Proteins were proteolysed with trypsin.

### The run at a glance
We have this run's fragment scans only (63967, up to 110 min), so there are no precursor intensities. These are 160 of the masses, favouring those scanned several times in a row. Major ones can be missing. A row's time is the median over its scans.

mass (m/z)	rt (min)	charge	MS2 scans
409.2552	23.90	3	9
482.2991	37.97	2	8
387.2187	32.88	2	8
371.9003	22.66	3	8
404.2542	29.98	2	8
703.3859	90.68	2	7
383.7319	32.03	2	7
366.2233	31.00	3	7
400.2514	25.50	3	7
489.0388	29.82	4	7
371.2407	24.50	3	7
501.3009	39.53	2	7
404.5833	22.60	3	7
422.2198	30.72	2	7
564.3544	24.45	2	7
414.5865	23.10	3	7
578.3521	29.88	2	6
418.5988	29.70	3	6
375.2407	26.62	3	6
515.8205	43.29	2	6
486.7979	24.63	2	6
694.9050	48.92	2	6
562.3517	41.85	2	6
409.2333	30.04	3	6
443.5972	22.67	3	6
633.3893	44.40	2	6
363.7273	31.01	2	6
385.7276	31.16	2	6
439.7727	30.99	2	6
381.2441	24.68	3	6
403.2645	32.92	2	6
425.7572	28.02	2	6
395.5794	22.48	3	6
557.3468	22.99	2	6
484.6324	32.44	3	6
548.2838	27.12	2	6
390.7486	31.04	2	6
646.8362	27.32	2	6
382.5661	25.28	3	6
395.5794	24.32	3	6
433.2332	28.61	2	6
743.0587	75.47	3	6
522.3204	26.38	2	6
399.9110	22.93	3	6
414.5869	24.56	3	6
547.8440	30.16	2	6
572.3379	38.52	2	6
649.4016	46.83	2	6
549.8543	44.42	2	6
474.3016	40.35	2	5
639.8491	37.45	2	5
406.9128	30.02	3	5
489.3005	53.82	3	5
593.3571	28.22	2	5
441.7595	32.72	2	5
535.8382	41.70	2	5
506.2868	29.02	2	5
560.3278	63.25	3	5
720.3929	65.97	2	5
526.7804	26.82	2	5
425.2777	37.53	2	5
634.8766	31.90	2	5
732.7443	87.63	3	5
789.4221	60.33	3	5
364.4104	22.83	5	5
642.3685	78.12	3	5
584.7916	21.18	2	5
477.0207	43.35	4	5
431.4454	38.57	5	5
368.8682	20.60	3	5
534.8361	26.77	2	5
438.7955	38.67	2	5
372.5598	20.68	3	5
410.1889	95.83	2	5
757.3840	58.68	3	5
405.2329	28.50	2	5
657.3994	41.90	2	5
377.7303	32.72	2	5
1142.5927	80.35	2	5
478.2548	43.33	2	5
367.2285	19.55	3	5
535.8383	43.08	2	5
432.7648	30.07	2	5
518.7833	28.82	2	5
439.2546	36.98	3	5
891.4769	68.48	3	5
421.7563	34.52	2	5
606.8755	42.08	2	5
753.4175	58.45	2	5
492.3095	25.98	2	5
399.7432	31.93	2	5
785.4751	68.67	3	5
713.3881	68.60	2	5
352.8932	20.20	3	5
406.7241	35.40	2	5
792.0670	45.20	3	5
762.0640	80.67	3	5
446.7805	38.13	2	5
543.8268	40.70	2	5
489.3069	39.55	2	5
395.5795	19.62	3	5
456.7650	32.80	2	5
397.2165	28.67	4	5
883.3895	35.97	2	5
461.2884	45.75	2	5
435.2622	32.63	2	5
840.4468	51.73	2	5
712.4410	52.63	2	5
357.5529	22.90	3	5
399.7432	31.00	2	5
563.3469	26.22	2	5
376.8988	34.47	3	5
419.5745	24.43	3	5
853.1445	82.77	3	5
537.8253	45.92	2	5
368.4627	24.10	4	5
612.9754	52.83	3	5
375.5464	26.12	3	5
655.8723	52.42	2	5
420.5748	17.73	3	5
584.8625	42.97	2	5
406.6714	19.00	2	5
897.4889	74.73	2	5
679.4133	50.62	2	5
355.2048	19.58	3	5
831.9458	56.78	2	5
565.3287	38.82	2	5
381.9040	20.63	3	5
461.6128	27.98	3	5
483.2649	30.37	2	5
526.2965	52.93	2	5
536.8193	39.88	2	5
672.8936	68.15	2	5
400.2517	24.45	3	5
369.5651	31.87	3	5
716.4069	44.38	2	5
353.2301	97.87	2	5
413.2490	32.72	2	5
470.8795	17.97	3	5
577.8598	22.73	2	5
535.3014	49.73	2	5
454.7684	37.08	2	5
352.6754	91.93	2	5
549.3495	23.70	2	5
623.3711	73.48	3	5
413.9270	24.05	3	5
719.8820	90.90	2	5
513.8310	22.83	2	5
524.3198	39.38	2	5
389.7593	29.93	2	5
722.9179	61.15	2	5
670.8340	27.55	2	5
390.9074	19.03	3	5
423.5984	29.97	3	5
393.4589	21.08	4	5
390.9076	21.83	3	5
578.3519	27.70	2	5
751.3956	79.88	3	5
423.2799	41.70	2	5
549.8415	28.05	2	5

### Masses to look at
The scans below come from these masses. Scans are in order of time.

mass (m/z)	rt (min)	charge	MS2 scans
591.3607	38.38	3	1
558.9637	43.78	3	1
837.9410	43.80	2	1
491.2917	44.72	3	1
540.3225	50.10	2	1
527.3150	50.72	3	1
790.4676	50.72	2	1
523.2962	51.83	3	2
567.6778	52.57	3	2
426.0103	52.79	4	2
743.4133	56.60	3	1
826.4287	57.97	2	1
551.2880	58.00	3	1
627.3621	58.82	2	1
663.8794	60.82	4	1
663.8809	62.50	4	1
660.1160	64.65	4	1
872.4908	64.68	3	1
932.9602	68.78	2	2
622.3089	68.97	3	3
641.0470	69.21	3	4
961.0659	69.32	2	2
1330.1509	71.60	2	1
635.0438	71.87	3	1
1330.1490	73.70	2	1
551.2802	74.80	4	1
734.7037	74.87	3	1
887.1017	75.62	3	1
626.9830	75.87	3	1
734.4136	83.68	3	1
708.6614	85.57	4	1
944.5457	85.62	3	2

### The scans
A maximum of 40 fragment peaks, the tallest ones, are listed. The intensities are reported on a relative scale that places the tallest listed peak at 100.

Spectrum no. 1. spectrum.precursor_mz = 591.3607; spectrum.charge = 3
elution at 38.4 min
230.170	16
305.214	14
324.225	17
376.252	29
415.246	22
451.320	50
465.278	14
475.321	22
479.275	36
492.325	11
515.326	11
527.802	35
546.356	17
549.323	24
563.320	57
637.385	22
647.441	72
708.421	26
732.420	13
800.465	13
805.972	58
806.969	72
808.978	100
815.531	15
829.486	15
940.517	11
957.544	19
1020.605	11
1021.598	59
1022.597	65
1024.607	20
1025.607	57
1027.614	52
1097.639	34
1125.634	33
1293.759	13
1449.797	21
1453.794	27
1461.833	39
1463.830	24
Annotation: cleaved tag 305.214 | y3++ 324.225 | b1+ 376.252 | b5++ 415.246 | y1+ 451.320 | b6++ 479.275 | b2-NH3+ 515.326 | b7++ 527.802 | b8++ 563.320 | y3+ 647.441 | y5+ 815.531 | b5+ 829.486 | b6-NH3+ 940.517 | b6+ 957.544 | a8+ 1097.639 | b8+ 1125.634
Assignment: [+304.2071]-ARPAEQPAPVK[+304.2071]
Confidence: firm

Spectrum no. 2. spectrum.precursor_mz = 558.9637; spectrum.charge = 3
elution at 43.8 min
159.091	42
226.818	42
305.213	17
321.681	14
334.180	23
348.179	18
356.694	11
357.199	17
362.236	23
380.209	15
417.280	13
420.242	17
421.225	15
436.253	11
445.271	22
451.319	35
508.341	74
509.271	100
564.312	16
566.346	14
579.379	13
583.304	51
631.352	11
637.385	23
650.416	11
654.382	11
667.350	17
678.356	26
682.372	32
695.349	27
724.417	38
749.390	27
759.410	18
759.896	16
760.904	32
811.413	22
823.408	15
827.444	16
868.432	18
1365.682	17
Annotation: immonium W 159.091 | cleaved tag 305.213 | b1+ 362.236 | b2-CH4SO+ 445.271 | y1+ 451.319 | y2+ 508.341 | b2+ 509.271 | b3-CH4SO+ 631.352 | y3+ 637.385 | a3+ 667.350 | b3+ 695.349 | y4+ 724.417 | b4-CH4SO+ 759.410 | b4+ 823.408
Assignment: [+304.2071]-GM[+15.9949]WQQSEGK[+304.2071]
Confidence: firm

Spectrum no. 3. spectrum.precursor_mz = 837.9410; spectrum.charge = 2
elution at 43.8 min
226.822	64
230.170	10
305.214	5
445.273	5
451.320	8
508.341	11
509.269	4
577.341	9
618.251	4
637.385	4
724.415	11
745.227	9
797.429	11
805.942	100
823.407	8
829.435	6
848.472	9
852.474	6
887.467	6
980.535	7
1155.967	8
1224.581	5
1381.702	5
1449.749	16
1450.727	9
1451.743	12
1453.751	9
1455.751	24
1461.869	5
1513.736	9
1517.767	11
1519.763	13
Same neutral mass as scan 2, at another charge and at about the same time. Shared peaks include scan 2's b2+, b4+, y1+, y2+, y3+ and y4+.
Annotation: cleaved tag 305.214 | b2-CH4SO+ 445.273 | y1+ 451.320 | y2+ 508.341 | b2+ 509.269 | y3+ 637.385 | y4+ 724.415 | parent-CH4SO++ 805.942 | b4+ 823.407 | parent-NH3++ 829.435 | y5+ 852.474 | b5-CH4SO+ 887.467 | y6+ 980.535
Assignment: [+304.2071]-GM[+15.9949]WQQSEGK[+304.2071]
Confidence: firm

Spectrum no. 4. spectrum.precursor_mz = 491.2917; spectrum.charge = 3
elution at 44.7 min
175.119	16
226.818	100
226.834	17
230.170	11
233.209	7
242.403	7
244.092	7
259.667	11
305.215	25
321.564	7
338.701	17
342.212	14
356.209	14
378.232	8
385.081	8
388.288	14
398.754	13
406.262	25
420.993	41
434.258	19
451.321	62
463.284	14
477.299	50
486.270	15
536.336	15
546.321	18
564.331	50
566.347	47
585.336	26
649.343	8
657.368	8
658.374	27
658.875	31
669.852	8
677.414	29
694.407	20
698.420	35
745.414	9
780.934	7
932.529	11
Annotation: cleaved tag 305.215 | y3-H2O++ 338.701 | y7+++ 356.209 | b1+ 406.262 | y1+ 451.321 | b2+ 463.284 | a3+ 536.336 | b3-H2O+ 546.321 | b3+ 564.331 | y2+ 566.347 | b4+ 677.414 | y3+ 694.407
Assignment: [+304.2071]-TGTLTQDK[+304.2071]
Confidence: firm

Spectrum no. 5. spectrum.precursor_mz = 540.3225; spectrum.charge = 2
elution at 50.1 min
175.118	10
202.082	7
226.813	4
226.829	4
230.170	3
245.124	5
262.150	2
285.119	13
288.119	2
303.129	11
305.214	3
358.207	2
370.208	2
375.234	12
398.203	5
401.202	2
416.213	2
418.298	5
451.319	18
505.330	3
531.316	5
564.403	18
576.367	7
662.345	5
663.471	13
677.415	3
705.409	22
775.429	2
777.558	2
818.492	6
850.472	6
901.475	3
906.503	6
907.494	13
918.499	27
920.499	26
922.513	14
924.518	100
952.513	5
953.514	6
Annotation: y1+ 175.118 | y2-NH3+ 245.124 | y2+ 262.150 | internal-SAE 288.119 | cleaved tag 305.214 | y3-NH3+ 358.207 | y3+ 375.234 | internal-SAEL 401.202 | b1+ 418.298 | b2+ 505.330 | parent-H2O++ 531.316 | b3+ 576.367 | y6+ 662.345 | a4+ 677.415 | b4+ 705.409 | b5+ 818.492
Assignment: [+304.2071]-LSAELSR
Confidence: firm

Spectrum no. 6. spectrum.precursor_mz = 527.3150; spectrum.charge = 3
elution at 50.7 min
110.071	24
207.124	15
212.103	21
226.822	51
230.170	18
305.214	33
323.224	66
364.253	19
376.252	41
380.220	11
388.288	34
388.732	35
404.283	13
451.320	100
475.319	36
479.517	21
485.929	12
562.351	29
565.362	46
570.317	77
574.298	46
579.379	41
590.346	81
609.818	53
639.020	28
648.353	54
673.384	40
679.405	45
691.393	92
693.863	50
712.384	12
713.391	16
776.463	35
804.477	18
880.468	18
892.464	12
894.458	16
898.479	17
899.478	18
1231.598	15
Annotation: internal-PN 212.103 | cleaved tag 305.214 | b1+ 376.252 | y4-NH3++ 380.220 | y4++ 388.732 | y1+ 451.320 | b2+ 475.319 | a3+ 562.351 | y2+ 565.362 | b3+ 590.346 | b4-H2O+ 673.384 | y3+ 679.405 | b4+ 691.393 | y4+ 776.463 | b5+ 804.477
Assignment: [+304.2071]-AVDTLPNNK[+304.2071]
Confidence: firm

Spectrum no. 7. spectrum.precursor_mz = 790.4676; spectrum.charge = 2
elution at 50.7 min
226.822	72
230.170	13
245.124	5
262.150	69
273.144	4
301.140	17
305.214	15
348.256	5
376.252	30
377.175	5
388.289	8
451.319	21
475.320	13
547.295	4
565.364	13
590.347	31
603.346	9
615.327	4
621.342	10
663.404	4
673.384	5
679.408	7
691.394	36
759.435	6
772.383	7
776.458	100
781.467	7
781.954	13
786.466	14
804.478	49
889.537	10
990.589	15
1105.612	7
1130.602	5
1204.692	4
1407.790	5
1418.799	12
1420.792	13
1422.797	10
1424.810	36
Same neutral mass as scan 6, at another charge and at about the same time. The peaks in common include scan 6's b2+, b3+, b4+, b5+, y1+, y2+, y3+ and y4+.
Annotation: cleaved tag 305.214 | a1+ 348.256 | b1+ 376.252 | y1+ 451.319 | b2+ 475.320 | y2+ 565.364 | b3+ 590.347 | b4-H2O+ 673.384 | y3+ 679.408 | b4+ 691.394 | y4-NH3+ 759.435 | y4+ 776.458 | parent-H2O++ 781.467 | parent-NH3++ 781.954 | b5-H2O+ 786.466 | b5+ 804.478 | y5+ 889.537 | y6+ 990.589 | y7+ 1105.612 | y8+ 1204.692
Assignment: [+304.2071]-AVDTLPNNK[+304.2071]
Confidence: firm

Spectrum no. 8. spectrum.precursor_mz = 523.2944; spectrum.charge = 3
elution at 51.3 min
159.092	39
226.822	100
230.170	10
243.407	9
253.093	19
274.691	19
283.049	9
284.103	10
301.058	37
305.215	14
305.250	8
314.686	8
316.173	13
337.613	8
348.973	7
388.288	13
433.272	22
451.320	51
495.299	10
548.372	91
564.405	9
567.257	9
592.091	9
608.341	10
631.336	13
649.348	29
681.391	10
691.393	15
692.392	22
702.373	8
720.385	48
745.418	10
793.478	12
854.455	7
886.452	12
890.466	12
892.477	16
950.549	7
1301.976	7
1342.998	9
Annotation: immonium W 159.092 | y2++ 274.691 | cleaved tag 305.215 | b1+ 433.272 | y1+ 451.320 | y2+ 548.372 | b3-H2O+ 631.336 | b3+ 649.348 | a4+ 692.392 | b4-H2O+ 702.373 | b4+ 720.385
Assignment: [+304.2071]-QESAWNPK[+304.2071]
Confidence: firm

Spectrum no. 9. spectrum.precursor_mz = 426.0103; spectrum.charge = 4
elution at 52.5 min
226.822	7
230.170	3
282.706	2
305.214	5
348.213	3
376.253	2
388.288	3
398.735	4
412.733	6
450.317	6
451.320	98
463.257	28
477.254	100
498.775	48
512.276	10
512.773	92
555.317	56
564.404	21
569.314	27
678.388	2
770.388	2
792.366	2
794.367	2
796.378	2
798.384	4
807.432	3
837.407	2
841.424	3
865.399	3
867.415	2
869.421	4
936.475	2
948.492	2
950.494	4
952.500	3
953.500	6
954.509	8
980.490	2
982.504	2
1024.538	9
Annotation: y2++ 282.706 | cleaved tag 305.214 | b3++ 348.213 | b1+ 376.253 | b4++ 412.733 | y1+ 451.320 | b5++ 477.254 | b6++ 512.773 | y2+ 564.404 | b7++ 569.314 | b3-NH3+ 678.388 | b4-NH3+ 807.432 | b5-NH3+ 936.475 | b5+ 953.500 | b6+ 1024.538
Assignment: [+304.2071]-AYREEAIIK[+304.2071]
Confidence: firm

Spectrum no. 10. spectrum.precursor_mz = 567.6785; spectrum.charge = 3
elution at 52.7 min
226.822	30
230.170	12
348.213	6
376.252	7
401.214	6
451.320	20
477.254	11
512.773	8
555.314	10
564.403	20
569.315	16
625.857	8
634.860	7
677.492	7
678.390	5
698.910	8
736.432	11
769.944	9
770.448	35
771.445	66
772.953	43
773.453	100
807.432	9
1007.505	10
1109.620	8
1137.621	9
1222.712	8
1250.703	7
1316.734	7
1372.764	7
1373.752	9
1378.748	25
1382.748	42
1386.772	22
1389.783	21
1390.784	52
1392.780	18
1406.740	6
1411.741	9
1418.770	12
The same neutral mass as scan 9, in a different charge state and at about the same time. Shared peaks include scan 9's b1+, b3++, b5++, b6++, b7++, y1+ and y2+.
Annotation: b3++ 348.213 | b1+ 376.252 | y1+ 451.320 | b5++ 477.254 | b6++ 512.773 | y2+ 564.403 | b7++ 569.315 | b8++ 625.857 | y3+ 677.492 | b3-NH3+ 678.390 | b4-NH3+ 807.432 | b6-NH3+ 1007.505 | a7+ 1109.620 | b7+ 1137.621 | a8+ 1222.712 | b8+ 1250.703
Assignment: [+304.2071]-AYREEAIIK[+304.2071]
Confidence: firm

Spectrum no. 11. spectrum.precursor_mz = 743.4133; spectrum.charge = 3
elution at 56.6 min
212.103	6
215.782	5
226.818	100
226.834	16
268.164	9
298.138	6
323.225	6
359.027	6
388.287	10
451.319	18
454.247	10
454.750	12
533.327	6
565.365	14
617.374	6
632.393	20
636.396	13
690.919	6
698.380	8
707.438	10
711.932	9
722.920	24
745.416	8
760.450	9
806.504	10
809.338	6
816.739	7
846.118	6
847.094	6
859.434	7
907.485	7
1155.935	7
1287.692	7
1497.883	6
Annotation: internal-PAV 268.164 | y1+ 451.319 | b2+ 533.327 | y2+ 565.365 | b3+ 632.393 | y3+ 636.396 | y4+ 707.438 | b4+ 760.450 | y5+ 806.504 | b5+ 907.485
Assignment: [+304.2071]-EVVQM[+15.9949]M[+15.9949]TPAVVAANK[+304.2071]
Confidence: firm

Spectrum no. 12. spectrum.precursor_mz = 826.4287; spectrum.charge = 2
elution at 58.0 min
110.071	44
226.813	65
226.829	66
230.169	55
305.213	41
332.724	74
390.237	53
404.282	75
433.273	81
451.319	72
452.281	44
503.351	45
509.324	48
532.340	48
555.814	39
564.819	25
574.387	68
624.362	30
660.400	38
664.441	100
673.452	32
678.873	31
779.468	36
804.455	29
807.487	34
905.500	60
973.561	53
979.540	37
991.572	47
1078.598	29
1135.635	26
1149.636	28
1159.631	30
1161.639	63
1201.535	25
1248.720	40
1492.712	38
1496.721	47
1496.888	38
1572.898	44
Annotation: cleaved tag 305.213 | y1+ 451.319 | b1+ 452.281 | b3+ 624.362 | b8+ 1201.535
Assignment: [+304.2071]-FATMSDEDK[+304.2071]
Confidence: good
Another precursor seems to contribute: [+304.2071]-VVAVGDQVEK[+304.2071], charge 2, m/z 826.50; its peaks: b2+ 503.351 | b3+ 574.387 | b4+ 673.452 | y4+ 807.487 | b7+ 973.561 | y6+ 979.540 | y8+ 1149.636 | y9+ 1248.720

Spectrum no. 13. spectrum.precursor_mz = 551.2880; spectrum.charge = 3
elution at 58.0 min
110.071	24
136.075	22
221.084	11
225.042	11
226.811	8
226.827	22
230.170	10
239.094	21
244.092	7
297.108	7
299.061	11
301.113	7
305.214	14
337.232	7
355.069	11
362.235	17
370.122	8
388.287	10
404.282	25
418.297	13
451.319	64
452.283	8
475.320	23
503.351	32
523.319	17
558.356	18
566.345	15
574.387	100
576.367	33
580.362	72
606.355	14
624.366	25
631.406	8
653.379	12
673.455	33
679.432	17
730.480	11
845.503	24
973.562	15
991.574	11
The same neutral mass as scan 12, in a different charge state and at about the same time. Shared peaks include that scan's b1+, b3+ and y1+.
Annotation: cleaved tag 305.214 | y1+ 451.319 | b1+ 452.283 | b2+ 523.319 | y2+ 566.345 | b3-H2O+ 606.355 | b3+ 624.366
Assignment: [+304.2071]-FATMSDEDK[+304.2071]
Confidence: firm
Another precursor seems to contribute: [+304.2071]-VVAVGDQVEK[+304.2071], charge 3, m/z 551.33; its peaks: b2+ 503.351 | b3+ 574.387 | y2+ 580.362 | b4+ 673.455 | y3+ 679.432 | b5+ 730.480 | b6+ 845.503 | b7+ 973.562

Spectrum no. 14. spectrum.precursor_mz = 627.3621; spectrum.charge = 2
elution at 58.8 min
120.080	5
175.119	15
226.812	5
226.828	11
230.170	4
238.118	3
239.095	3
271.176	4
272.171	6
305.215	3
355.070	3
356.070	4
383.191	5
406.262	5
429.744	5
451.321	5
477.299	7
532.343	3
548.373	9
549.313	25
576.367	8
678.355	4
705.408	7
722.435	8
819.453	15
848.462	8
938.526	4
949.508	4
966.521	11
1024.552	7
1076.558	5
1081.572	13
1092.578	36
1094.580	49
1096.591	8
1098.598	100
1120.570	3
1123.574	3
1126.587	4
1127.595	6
Annotation: immonium F 120.080 | y1+ 175.119 | y2-NH3+ 271.176 | cleaved tag 305.215 | b1+ 406.262 | b2+ 477.299 | a3+ 548.373 | y5+ 549.313 | b3+ 576.367 | y6+ 678.355 | b4+ 705.408 | b6+ 819.453 | y8+ 848.462 | a7+ 938.526 | b7+ 966.521
Assignment: [+304.2071]-TAVEGGFLR
Confidence: firm

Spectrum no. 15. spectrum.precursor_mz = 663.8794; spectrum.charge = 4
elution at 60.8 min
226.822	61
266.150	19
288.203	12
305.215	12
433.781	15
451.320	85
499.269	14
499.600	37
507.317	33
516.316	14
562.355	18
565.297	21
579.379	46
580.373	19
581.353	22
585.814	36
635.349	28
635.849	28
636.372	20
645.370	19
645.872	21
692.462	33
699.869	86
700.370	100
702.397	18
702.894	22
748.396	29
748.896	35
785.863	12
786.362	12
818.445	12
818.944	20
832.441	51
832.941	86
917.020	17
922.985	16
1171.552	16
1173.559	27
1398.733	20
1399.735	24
Annotation: internal-PPA 266.150 | cleaved tag 305.215 | y1+ 451.320 | b11+++ 499.269 | y2-NH3+ 562.355 | y2+ 579.379 | b8++ 585.814 | b9++ 635.349 | b9++ iso1 635.849 | y3+ 692.462 | b10++ 699.869 | b10++ iso1 700.370 | b11++ 748.396 | b11++ iso1 748.896 | b13++ 832.441 | b13++ iso1 832.941 | b15-NH3++ 922.985 | b10+ 1398.733 | b10+ iso1 1399.735
Assignment: [+304.2071]-TGN[+0.9840]RHDLAVEPPAPTVLQK[+304.2071]
Confidence: fair

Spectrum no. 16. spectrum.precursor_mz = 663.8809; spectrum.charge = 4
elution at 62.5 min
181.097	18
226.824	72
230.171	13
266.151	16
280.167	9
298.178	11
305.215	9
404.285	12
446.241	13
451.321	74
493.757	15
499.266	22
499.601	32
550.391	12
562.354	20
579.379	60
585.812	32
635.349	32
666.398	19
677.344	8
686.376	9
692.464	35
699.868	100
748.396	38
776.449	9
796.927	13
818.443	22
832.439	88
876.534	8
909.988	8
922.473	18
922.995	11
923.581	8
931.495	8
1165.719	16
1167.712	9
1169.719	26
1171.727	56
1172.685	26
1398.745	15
Annotation: internal-PPA 266.151 | internal-PTV-H2O 280.167 | internal-PTV 298.178 | cleaved tag 305.215 | y1+ 451.321 | b6++ 493.757 | b11+++ 499.266 | b11+++ iso1 499.601 | y2-NH3+ 562.354 | y2+ 579.379 | b8++ 585.812 | b9++ 635.349 | y3+ 692.464 | b10++ 699.868 | b11++ 748.396 | b12++ 796.927 | b13++ 832.439 | b15-H2O++ 922.473 | b15++ 931.495 | b10+ 1398.745
Assignment: [+304.2071]-TGN[+0.9840]RHDLAVEPPAPTVLQK[+304.2071]
Confidence: good

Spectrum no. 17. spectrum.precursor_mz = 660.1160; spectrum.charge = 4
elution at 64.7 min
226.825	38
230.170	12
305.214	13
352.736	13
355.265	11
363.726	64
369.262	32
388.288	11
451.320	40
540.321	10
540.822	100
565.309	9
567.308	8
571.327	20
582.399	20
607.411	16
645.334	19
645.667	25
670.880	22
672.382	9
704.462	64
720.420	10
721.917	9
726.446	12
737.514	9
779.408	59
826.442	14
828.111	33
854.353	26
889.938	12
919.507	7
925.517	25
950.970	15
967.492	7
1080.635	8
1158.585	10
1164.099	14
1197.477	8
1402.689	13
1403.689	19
Annotation: cleaved tag 305.214 | y4++ 352.736 | b1++ 369.262 | y1+ 451.320 | b4++ 540.822 | y3+ 607.411 | b6++ 670.880 | y4+ 704.462 | b7++ 720.420 | b1+ 737.514 | y11++ 779.408 | y14++ 950.970 | b11++ 967.492 | b4+ 1080.635
Assignment: [+304.2071]-K[+304.2071]PMDPYVVEEDPGVK[+304.2071] and a sodium ion in place of a proton (+21.982 Da), position not fixed by the fragments
Confidence: good

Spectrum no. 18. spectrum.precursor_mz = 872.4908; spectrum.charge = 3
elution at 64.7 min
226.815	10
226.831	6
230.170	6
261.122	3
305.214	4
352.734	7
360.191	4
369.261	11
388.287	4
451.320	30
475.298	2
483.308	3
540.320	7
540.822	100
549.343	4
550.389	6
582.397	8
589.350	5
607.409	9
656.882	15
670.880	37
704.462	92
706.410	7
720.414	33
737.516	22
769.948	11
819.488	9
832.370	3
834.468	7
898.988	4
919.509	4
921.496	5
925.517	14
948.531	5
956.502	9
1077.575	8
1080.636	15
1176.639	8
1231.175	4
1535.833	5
Relative to scan 17, this peptide measures about 21.98 Da lighter. The peaks in common include scan 17's b4+, b4++, b6++, b7++, y1+, y3+, y4+ and y4++. Shifted by that mass, divided by the ion's charge: scan 17's b11++ to 956.502.
Annotation: internal-PY 261.122 | cleaved tag 305.214 | y4++ 352.734 | internal-PYV 360.191 | b1++ 369.261 | y1+ 451.320 | b3++ 483.308 | b4++ 540.822 | y2+ 550.389 | b5++ 589.350 | y3+ 607.409 | b6++ 670.880 | y4+ 704.462 | b7++ 720.414 | b1+ 737.516 | b8++ 769.948 | y5+ 819.488 | b9++ 834.468 | b10++ 898.988 | y6+ 948.531 | b11++ 956.502 | y7+ 1077.575 | b4+ 1080.636 | y8+ 1176.639 | y11+ 1535.833
Assignment: [+304.2071]-K[+304.2071]PMDPYVVEEDPGVK[+304.2071]
Confidence: firm

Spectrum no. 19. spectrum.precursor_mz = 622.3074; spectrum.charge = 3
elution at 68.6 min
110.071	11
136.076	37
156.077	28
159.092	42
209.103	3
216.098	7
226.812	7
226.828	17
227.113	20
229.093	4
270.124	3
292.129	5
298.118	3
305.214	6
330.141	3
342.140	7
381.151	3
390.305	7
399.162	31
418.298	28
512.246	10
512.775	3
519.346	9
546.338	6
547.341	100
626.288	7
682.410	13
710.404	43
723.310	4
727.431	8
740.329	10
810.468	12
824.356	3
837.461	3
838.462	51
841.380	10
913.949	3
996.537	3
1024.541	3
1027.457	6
Annotation: immonium H 110.071 | immonium Y 136.076 | y1+ 156.077 | immonium W 159.092 | y2-H2O+ 209.103 | internal-TN 216.098 | y2+ 227.113 | internal-NN 229.093 | internal-YQ 292.129 | cleaved tag 305.214 | internal-TNN 330.141 | y3+ 342.140 | y4-H2O+ 381.151 | a1+ 390.305 | y4+ 399.162 | b1+ 418.298 | y5+ 512.246 | a2+ 519.346 | b2+ 547.341 | y6+ 626.288 | a3+ 682.410 | b3+ 710.404 | y7-NH3+ 723.310 | y7+ 740.329 | a4+ 810.468 | y8-NH3+ 824.356 | b4+ 838.462 | y8+ 841.380 | b5+ 1024.541 | y9+ 1027.457
Assignment: [+304.2071]-LEYQWTNNIGDAH
Confidence: firm

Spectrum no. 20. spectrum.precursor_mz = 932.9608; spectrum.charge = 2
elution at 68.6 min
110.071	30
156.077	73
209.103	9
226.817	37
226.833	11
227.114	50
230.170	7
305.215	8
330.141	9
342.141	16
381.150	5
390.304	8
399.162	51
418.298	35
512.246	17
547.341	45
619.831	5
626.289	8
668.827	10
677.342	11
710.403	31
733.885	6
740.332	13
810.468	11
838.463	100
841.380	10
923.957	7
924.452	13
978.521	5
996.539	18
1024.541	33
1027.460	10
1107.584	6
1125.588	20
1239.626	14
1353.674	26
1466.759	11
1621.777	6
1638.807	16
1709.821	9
Same neutral mass as scan 19, in a different charge state and at about the same time. The peaks in common include scan 19's y2+, y3+, y4+, y5+, y6+, y7+, y8+ and y9+.
Annotation: immonium H 110.071 | y1+ 156.077 | y2-H2O+ 209.103 | y2+ 227.114 | cleaved tag 305.215 | internal-TNN 330.141 | y3+ 342.141 | y4-H2O+ 381.150 | a1+ 390.304 | y4+ 399.162 | b1+ 418.298 | y5+ 512.246 | b2+ 547.341 | y6+ 626.289 | b3+ 710.403 | y7+ 740.332 | a4+ 810.468 | b4+ 838.463 | y8+ 841.380 | parent-H2O++ 923.957 | parent-NH3++ 924.452 | b5+ 1024.541 | y9+ 1027.460 | b6-H2O+ 1107.584 | b6+ 1125.588 | b7+ 1239.626 | b8+ 1353.674 | b9+ 1466.759 | b11-NH3+ 1621.777 | b11+ 1638.807
Assignment: [+304.2071]-LEYQWTNNIGDAH
Confidence: firm

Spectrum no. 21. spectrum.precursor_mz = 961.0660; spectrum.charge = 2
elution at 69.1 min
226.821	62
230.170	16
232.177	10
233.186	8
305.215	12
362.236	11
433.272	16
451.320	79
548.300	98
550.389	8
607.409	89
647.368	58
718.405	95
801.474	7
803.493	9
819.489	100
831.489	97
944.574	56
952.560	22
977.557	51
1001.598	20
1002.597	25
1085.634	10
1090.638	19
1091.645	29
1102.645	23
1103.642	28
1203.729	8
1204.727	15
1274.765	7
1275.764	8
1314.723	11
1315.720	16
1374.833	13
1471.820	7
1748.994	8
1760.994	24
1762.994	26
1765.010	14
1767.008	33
Annotation: cleaved tag 305.215 | b1+ 362.236 | b2+ 433.272 | y1+ 451.320 | b3+ 548.300 | y2+ 550.389 | y3+ 607.409 | b4+ 647.368 | b5+ 718.405 | y5-H2O+ 801.474 | a6+ 803.493 | y5+ 819.489 | b6+ 831.489 | b7+ 944.574 | parent-NH3++ 952.560 | y7+ 977.557 | b8+ 1001.598 | y8+ 1090.638 | b9+ 1102.645 | b9+ iso1 1103.642 | y9+ 1203.729 | y10+ 1274.765 | y10+ iso1 1275.764 | b11+ 1314.723 | b11+ iso1 1315.720 | y12-NH3+ 1471.820
Assignment: [+304.2071]-GADVALIGTPDGVK[+304.2071]
Confidence: firm

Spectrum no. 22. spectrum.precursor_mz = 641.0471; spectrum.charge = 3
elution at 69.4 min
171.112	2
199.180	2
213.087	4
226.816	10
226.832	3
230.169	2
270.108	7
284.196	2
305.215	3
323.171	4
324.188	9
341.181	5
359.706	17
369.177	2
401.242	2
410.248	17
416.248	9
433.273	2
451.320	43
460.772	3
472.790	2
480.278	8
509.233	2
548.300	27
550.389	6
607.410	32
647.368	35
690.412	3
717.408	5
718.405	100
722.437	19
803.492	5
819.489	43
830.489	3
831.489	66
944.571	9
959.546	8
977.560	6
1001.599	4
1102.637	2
The same neutral mass as scan 21, at another charge and at about the same time. The peaks in common include scan 21's b7+, b8+, b9+, y1+, y2+, y3+, y5+ and y7+.
Annotation: internal-VA 171.112 | internal-PD 213.087 | internal-PDG 270.108 | internal-VAL 284.196 | cleaved tag 305.215 | internal-PDGV 369.177 | y5-H2O++ 401.242 | y5++ 410.248 | b2+ 433.273 | y1+ 451.320 | y6++ 460.772 | y7-H2O++ 480.278 | b3+ 548.300 | y2+ 550.389 | y3+ 607.410 | b4+ 647.368 | a5+ 690.412 | b5+ 718.405 | y4+ 722.437 | a6+ 803.492 | y5+ 819.489 | b6+ 831.489 | b7+ 944.571 | y7-H2O+ 959.546 | y7+ 977.560 | b8+ 1001.599 | b9+ 1102.637
Assignment: [+304.2071]-GADVALIGTPDGVK[+304.2071]
Confidence: firm

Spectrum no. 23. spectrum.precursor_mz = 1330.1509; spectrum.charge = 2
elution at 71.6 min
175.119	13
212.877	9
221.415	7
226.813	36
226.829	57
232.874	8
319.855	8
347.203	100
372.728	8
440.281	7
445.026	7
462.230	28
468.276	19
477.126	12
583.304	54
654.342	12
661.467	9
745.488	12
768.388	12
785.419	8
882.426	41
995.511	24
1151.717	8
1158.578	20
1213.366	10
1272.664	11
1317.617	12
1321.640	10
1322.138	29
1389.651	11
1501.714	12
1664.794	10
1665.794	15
Annotation: y1+ 175.119 | y3+ 347.203 | a1+ 440.281 | y4+ 462.230 | b1+ 468.276 | b2+ 583.304 | b3+ 654.342 | b4+ 768.388 | b5+ 882.426 | b6+ 995.511 | b7+ 1158.578 | y11+ 1317.617 | parent-NH3++ 1321.640 | parent-NH3++ iso1 1322.138 | y13+ 1501.714 | y14+ 1664.794 | y14+ iso1 1665.794
Assignment: [+304.2071]-YDANNIYLAAQYTQTYN[+0.9840]ATR
Confidence: firm

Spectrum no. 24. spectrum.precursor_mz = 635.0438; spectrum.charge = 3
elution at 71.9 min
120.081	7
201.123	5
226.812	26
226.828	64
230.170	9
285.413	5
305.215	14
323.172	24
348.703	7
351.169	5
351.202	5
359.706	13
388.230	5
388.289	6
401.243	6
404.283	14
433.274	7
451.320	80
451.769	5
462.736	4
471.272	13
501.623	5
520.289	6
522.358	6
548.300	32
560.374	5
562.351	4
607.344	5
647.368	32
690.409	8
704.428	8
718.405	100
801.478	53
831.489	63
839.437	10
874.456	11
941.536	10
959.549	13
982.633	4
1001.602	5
Against scan 21, the neutral mass is about 18.01 Da lighter. Shared peaks include that scan's b2+, b3+, b4+, b5+, b6+, b8+ and y1+. Shifted by that mass: that scan's y5+ to 801.478, y7+ to 959.549.
Annotation: cleaved tag 305.215 | internal-PD[-18.0106]GV 351.169 | y5++ 401.243 | b2+ 433.274 | y1+ 451.320 | y6++ 451.769 | y7-H2O++ 471.272 | b3+ 548.300 | b4+ 647.368 | a5+ 690.409 | y4+ 704.428 | b5+ 718.405 | y5+ 801.478 | b6+ 831.489 | y7-H2O+ 941.536 | y7+ 959.549 | b8+ 1001.602
Assignment: [+304.2071]-GADVALIGTPD[-18.0106]GVK[+304.2071]
Confidence: good

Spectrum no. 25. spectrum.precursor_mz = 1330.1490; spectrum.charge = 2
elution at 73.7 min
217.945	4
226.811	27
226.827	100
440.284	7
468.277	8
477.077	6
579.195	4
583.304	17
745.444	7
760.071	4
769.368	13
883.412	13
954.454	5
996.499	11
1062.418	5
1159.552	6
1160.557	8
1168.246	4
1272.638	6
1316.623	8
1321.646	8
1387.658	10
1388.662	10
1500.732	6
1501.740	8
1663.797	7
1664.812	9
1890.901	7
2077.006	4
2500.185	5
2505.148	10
Annotation: a1+ 440.284 | b1+ 468.277 | b2+ 583.304 | b4+ 769.368 | b5+ 883.412 | y8+ 954.454 | b6+ 996.499 | b7+ 1159.552 | b7+ iso1 1160.557 | b8+ 1272.638 | y11+ 1316.623 | parent-NH3++ 1321.646 | y12+ 1387.658 | y12+ iso1 1388.662 | y13+ 1500.732 | y13+ iso1 1501.740 | y14+ 1663.797 | y14+ iso1 1664.812 | y16+ 1890.901 | y18+ 2077.006
Assignment: [+304.2071]-YDAN[+0.9840]NIYLAAQYTQTYNATR
Confidence: good

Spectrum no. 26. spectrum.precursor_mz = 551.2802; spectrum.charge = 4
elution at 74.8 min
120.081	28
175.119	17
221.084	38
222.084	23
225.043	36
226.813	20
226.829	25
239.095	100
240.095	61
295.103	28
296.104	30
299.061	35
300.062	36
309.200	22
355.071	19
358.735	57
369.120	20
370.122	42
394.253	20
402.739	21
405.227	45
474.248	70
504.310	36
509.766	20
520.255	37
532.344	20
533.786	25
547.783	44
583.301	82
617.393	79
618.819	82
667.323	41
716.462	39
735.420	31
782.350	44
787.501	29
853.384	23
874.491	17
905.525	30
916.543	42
Annotation: immonium F 120.081 | y1+ 175.119 | y3+ 405.227 | b5++ 474.248 | y4+ 520.255 | b6++ 547.783 | b7++ 583.301 | b8++ 618.819 | y5+ 667.323 | y6+ 782.350 | y7+ 853.384
Assignment: FK[+304.2071]DHDFAAIADFDMVR
Confidence: firm

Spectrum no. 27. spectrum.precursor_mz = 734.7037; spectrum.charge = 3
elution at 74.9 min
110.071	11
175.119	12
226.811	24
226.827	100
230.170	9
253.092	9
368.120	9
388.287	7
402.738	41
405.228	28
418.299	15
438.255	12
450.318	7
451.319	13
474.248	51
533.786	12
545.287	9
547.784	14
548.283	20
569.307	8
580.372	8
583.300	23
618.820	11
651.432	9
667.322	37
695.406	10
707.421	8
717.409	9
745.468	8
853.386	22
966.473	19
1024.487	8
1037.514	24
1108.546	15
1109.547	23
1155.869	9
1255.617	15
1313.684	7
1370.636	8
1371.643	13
The same neutral mass as scan 26, at another charge and at about the same time. The peaks in common include scan 26's b5++, b6++, b7++, b8++, y1+, y3+, y5+ and y7+.
Annotation: immonium H 110.071 | y1+ 175.119 | internal-DH 253.092 | internal-DHD 368.120 | y3+ 405.228 | b5++ 474.248 | b6++ 547.784 | b2+ 580.372 | b7++ 583.300 | b8++ 618.820 | y5+ 667.322 | b3+ 695.406 | y7+ 853.386 | y8+ 966.473 | y9+ 1037.514 | y10+ 1108.546 | y11+ 1255.617 | y12+ 1370.636 | y12+ iso1 1371.643
Assignment: FK[+304.2071]DHDFAAIADFDMVR
Confidence: firm

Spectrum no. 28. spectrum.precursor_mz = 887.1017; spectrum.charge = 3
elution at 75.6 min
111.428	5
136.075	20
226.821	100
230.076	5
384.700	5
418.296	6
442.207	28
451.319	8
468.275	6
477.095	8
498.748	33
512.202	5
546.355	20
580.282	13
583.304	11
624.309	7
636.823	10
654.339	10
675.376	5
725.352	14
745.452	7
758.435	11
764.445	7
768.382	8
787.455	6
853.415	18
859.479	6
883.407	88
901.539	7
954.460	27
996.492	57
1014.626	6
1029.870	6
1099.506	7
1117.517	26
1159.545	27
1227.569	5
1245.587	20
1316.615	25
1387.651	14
Same neutral mass as scan 25, in a different charge state, but 2 min later. A modification may sit on another residue here, which would move the fragments between the two sites. Recurring here: scan 25's b1+, b2+, b5+, b6+, b7+, y8+, y11+ and y12+.
Annotation: immonium Y 136.075 | internal-NN[+0.9840] 230.076 | b1+ 468.275 | b2+ 583.304 | y5+ 624.309 | b3+ 654.339 | y6+ 725.352 | b4+ 768.382 | y7+ 853.415 | b5+ 883.407 | y8+ 954.460 | b6+ 996.492 | y9-H2O+ 1099.506 | y9+ 1117.517 | b7+ 1159.545 | y10-H2O+ 1227.569 | y10+ 1245.587 | y11+ 1316.615 | y12+ 1387.651
Assignment: [+304.2071]-YDANN[+0.9840]IYLAAQYTQTYNATR
Confidence: firm

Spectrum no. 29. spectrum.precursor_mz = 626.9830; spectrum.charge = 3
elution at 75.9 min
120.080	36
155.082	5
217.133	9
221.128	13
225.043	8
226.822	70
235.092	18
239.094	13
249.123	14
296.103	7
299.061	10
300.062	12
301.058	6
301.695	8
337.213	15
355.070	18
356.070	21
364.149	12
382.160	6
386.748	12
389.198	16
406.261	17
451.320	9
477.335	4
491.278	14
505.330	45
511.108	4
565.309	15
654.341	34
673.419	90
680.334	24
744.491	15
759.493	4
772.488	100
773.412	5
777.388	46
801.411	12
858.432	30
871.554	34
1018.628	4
Annotation: immonium F 120.080 | y7++ 389.198 | b2+ 491.278 | y5+ 565.309 | b3+ 654.341 | y6+ 680.334 | a4+ 773.412 | y7+ 777.388 | b4+ 801.411 | b5+ 858.432
Assignment: [+304.2071]-GEYFGPFPN[+0.9840]GYAVR
Confidence: firm

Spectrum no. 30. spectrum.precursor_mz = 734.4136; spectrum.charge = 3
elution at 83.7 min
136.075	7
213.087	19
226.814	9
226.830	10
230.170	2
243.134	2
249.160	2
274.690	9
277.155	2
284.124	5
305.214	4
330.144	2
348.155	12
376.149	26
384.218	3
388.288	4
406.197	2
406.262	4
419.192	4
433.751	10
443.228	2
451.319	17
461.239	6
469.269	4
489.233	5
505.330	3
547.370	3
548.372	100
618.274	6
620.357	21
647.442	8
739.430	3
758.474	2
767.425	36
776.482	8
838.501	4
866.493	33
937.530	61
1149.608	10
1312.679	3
Annotation: immonium Y 136.075 | internal-PD 213.087 | internal-IE 243.134 | internal-YI-CO 249.160 | y2++ 274.690 | internal-YI 277.155 | internal-APD 284.124 | cleaved tag 305.214 | internal-PDY 376.149 | internal-YIE 406.197 | b1+ 406.262 | y1+ 451.319 | internal-VDFV 461.239 | internal-PDYI 489.233 | b2+ 505.330 | y2+ 548.372 | internal-PDYIE 618.274 | b3+ 620.357 | y3+ 647.442 | a4+ 739.430 | y4-H2O+ 758.474 | b4+ 767.425 | y4+ 776.482 | a5+ 838.501 | b5+ 866.493 | b6+ 937.530 | b8+ 1149.608 | b9+ 1312.679
Assignment: [+304.2071]-TVDFVAPDYIEVPK[+304.2071]
Confidence: firm

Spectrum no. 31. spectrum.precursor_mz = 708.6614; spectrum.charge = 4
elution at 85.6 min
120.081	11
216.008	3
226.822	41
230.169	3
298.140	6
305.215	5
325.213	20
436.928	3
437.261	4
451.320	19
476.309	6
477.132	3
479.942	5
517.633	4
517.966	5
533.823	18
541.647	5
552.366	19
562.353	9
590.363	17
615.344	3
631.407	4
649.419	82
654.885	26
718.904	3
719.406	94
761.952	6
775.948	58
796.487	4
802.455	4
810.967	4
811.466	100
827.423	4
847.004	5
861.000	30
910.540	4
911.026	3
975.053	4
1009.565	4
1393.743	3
Annotation: immonium F 120.081 | cleaved tag 305.215 | y3++ 325.213 | y1+ 451.320 | b3++ 476.309 | b4++ 533.823 | y2+ 552.366 | b5++ 590.363 | y3-H2O+ 631.407 | y3+ 649.419 | b6++ 654.885 | b7++ 719.406 | b8++ 775.948 | y4+ 796.487 | b9-H2O++ 802.455 | b9++ 811.466 | b10++ 861.000 | b11++ 910.540 | b12++ 975.053 | b13-H2O++ 1009.565
Assignment: [+304.2071]-VK[+304.2071]DDLQ[+0.9840]ELAVVESFPTK[+304.2071]
Confidence: firm

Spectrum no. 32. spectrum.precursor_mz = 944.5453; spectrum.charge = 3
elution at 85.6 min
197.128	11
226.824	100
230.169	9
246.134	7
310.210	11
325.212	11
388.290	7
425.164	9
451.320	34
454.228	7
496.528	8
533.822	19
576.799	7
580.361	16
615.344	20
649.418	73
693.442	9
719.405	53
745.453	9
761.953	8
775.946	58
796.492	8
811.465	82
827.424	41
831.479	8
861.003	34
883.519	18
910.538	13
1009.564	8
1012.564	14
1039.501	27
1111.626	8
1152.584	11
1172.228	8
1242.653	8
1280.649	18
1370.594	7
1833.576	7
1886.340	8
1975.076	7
Same neutral mass as scan 31, at another charge and at about the same time. The peaks in common include that scan's b8++, b9++, b10++, b11++, y1+, y3+, y3++ and y4+.
Annotation: y3++ 325.212 | y1+ 451.320 | b4++ 533.822 | y3+ 649.418 | b7++ 719.405 | b8++ 775.946 | y4+ 796.492 | b9++ 811.465 | b10++ 861.003 | y5+ 883.519 | b11++ 910.538 | b13-H2O++ 1009.564 | y6+ 1012.564 | y7+ 1111.626
Assignment: [+304.2071]-VK[+304.2071]DDLQ[+0.9840]ELAVVESFPTK[+304.2071]
Confidence: good

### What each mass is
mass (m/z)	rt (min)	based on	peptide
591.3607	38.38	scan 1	[+304.2071]-ARPAEQPAPVK[+304.2071]
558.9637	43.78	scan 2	[+304.2071]-GM[+15.9949]WQQSEGK[+304.2071]
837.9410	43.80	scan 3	[+304.2071]-GM[+15.9949]WQQSEGK[+304.2071]
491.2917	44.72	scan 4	[+304.2071]-TGTLTQDK[+304.2071]
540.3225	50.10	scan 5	[+304.2071]-LSAELSR
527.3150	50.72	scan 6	[+304.2071]-AVDTLPNNK[+304.2071]
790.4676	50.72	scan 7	[+304.2071]-AVDTLPNNK[+304.2071]
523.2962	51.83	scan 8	[+304.2071]-QESAWNPK[+304.2071]
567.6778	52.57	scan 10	[+304.2071]-AYREEAIIK[+304.2071]
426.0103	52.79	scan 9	[+304.2071]-AYREEAIIK[+304.2071]
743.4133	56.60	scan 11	[+304.2071]-EVVQM[+15.9949]M[+15.9949]TPAVVAANK[+304.2071]
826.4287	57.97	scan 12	[+304.2071]-FATMSDEDK[+304.2071]
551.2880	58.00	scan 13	[+304.2071]-FATMSDEDK[+304.2071]
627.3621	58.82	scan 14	[+304.2071]-TAVEGGFLR
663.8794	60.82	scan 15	[+304.2071]-TGN[+0.9840]RHDLAVEPPAPTVLQK[+304.2071] (uncertain)
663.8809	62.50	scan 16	[+304.2071]-TGN[+0.9840]RHDLAVEPPAPTVLQK[+304.2071]
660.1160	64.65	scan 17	[+304.2071]-K[+304.2071]PMDPYVVEEDPGVK[+304.2071] plus a sodium ion in place of a proton (+21.982 Da), site not determined
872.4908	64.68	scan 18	[+304.2071]-K[+304.2071]PMDPYVVEEDPGVK[+304.2071]
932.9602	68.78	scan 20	[+304.2071]-LEYQWTNNIGDAH
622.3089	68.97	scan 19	[+304.2071]-LEYQWTNNIGDAH
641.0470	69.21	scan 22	[+304.2071]-GADVALIGTPDGVK[+304.2071]
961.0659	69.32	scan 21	[+304.2071]-GADVALIGTPDGVK[+304.2071]
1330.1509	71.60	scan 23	[+304.2071]-YDANNIYLAAQYTQTYN[+0.9840]ATR
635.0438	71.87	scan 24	[+304.2071]-GADVALIGTPD[-18.0106]GVK[+304.2071]
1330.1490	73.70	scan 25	[+304.2071]-YDAN[+0.9840]NIYLAAQYTQTYNATR
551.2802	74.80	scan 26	FK[+304.2071]DHDFAAIADFDMVR
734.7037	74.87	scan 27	FK[+304.2071]DHDFAAIADFDMVR
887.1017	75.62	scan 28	[+304.2071]-YDANN[+0.9840]IYLAAQYTQTYNATR
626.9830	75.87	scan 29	[+304.2071]-GEYFGPFPN[+0.9840]GYAVR
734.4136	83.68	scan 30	[+304.2071]-TVDFVAPDYIEVPK[+304.2071]
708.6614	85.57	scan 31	[+304.2071]-VK[+304.2071]DDLQ[+0.9840]ELAVVESFPTK[+304.2071]
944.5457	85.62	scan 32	[+304.2071]-VK[+304.2071]DDLQ[+0.9840]ELAVVESFPTK[+304.2071]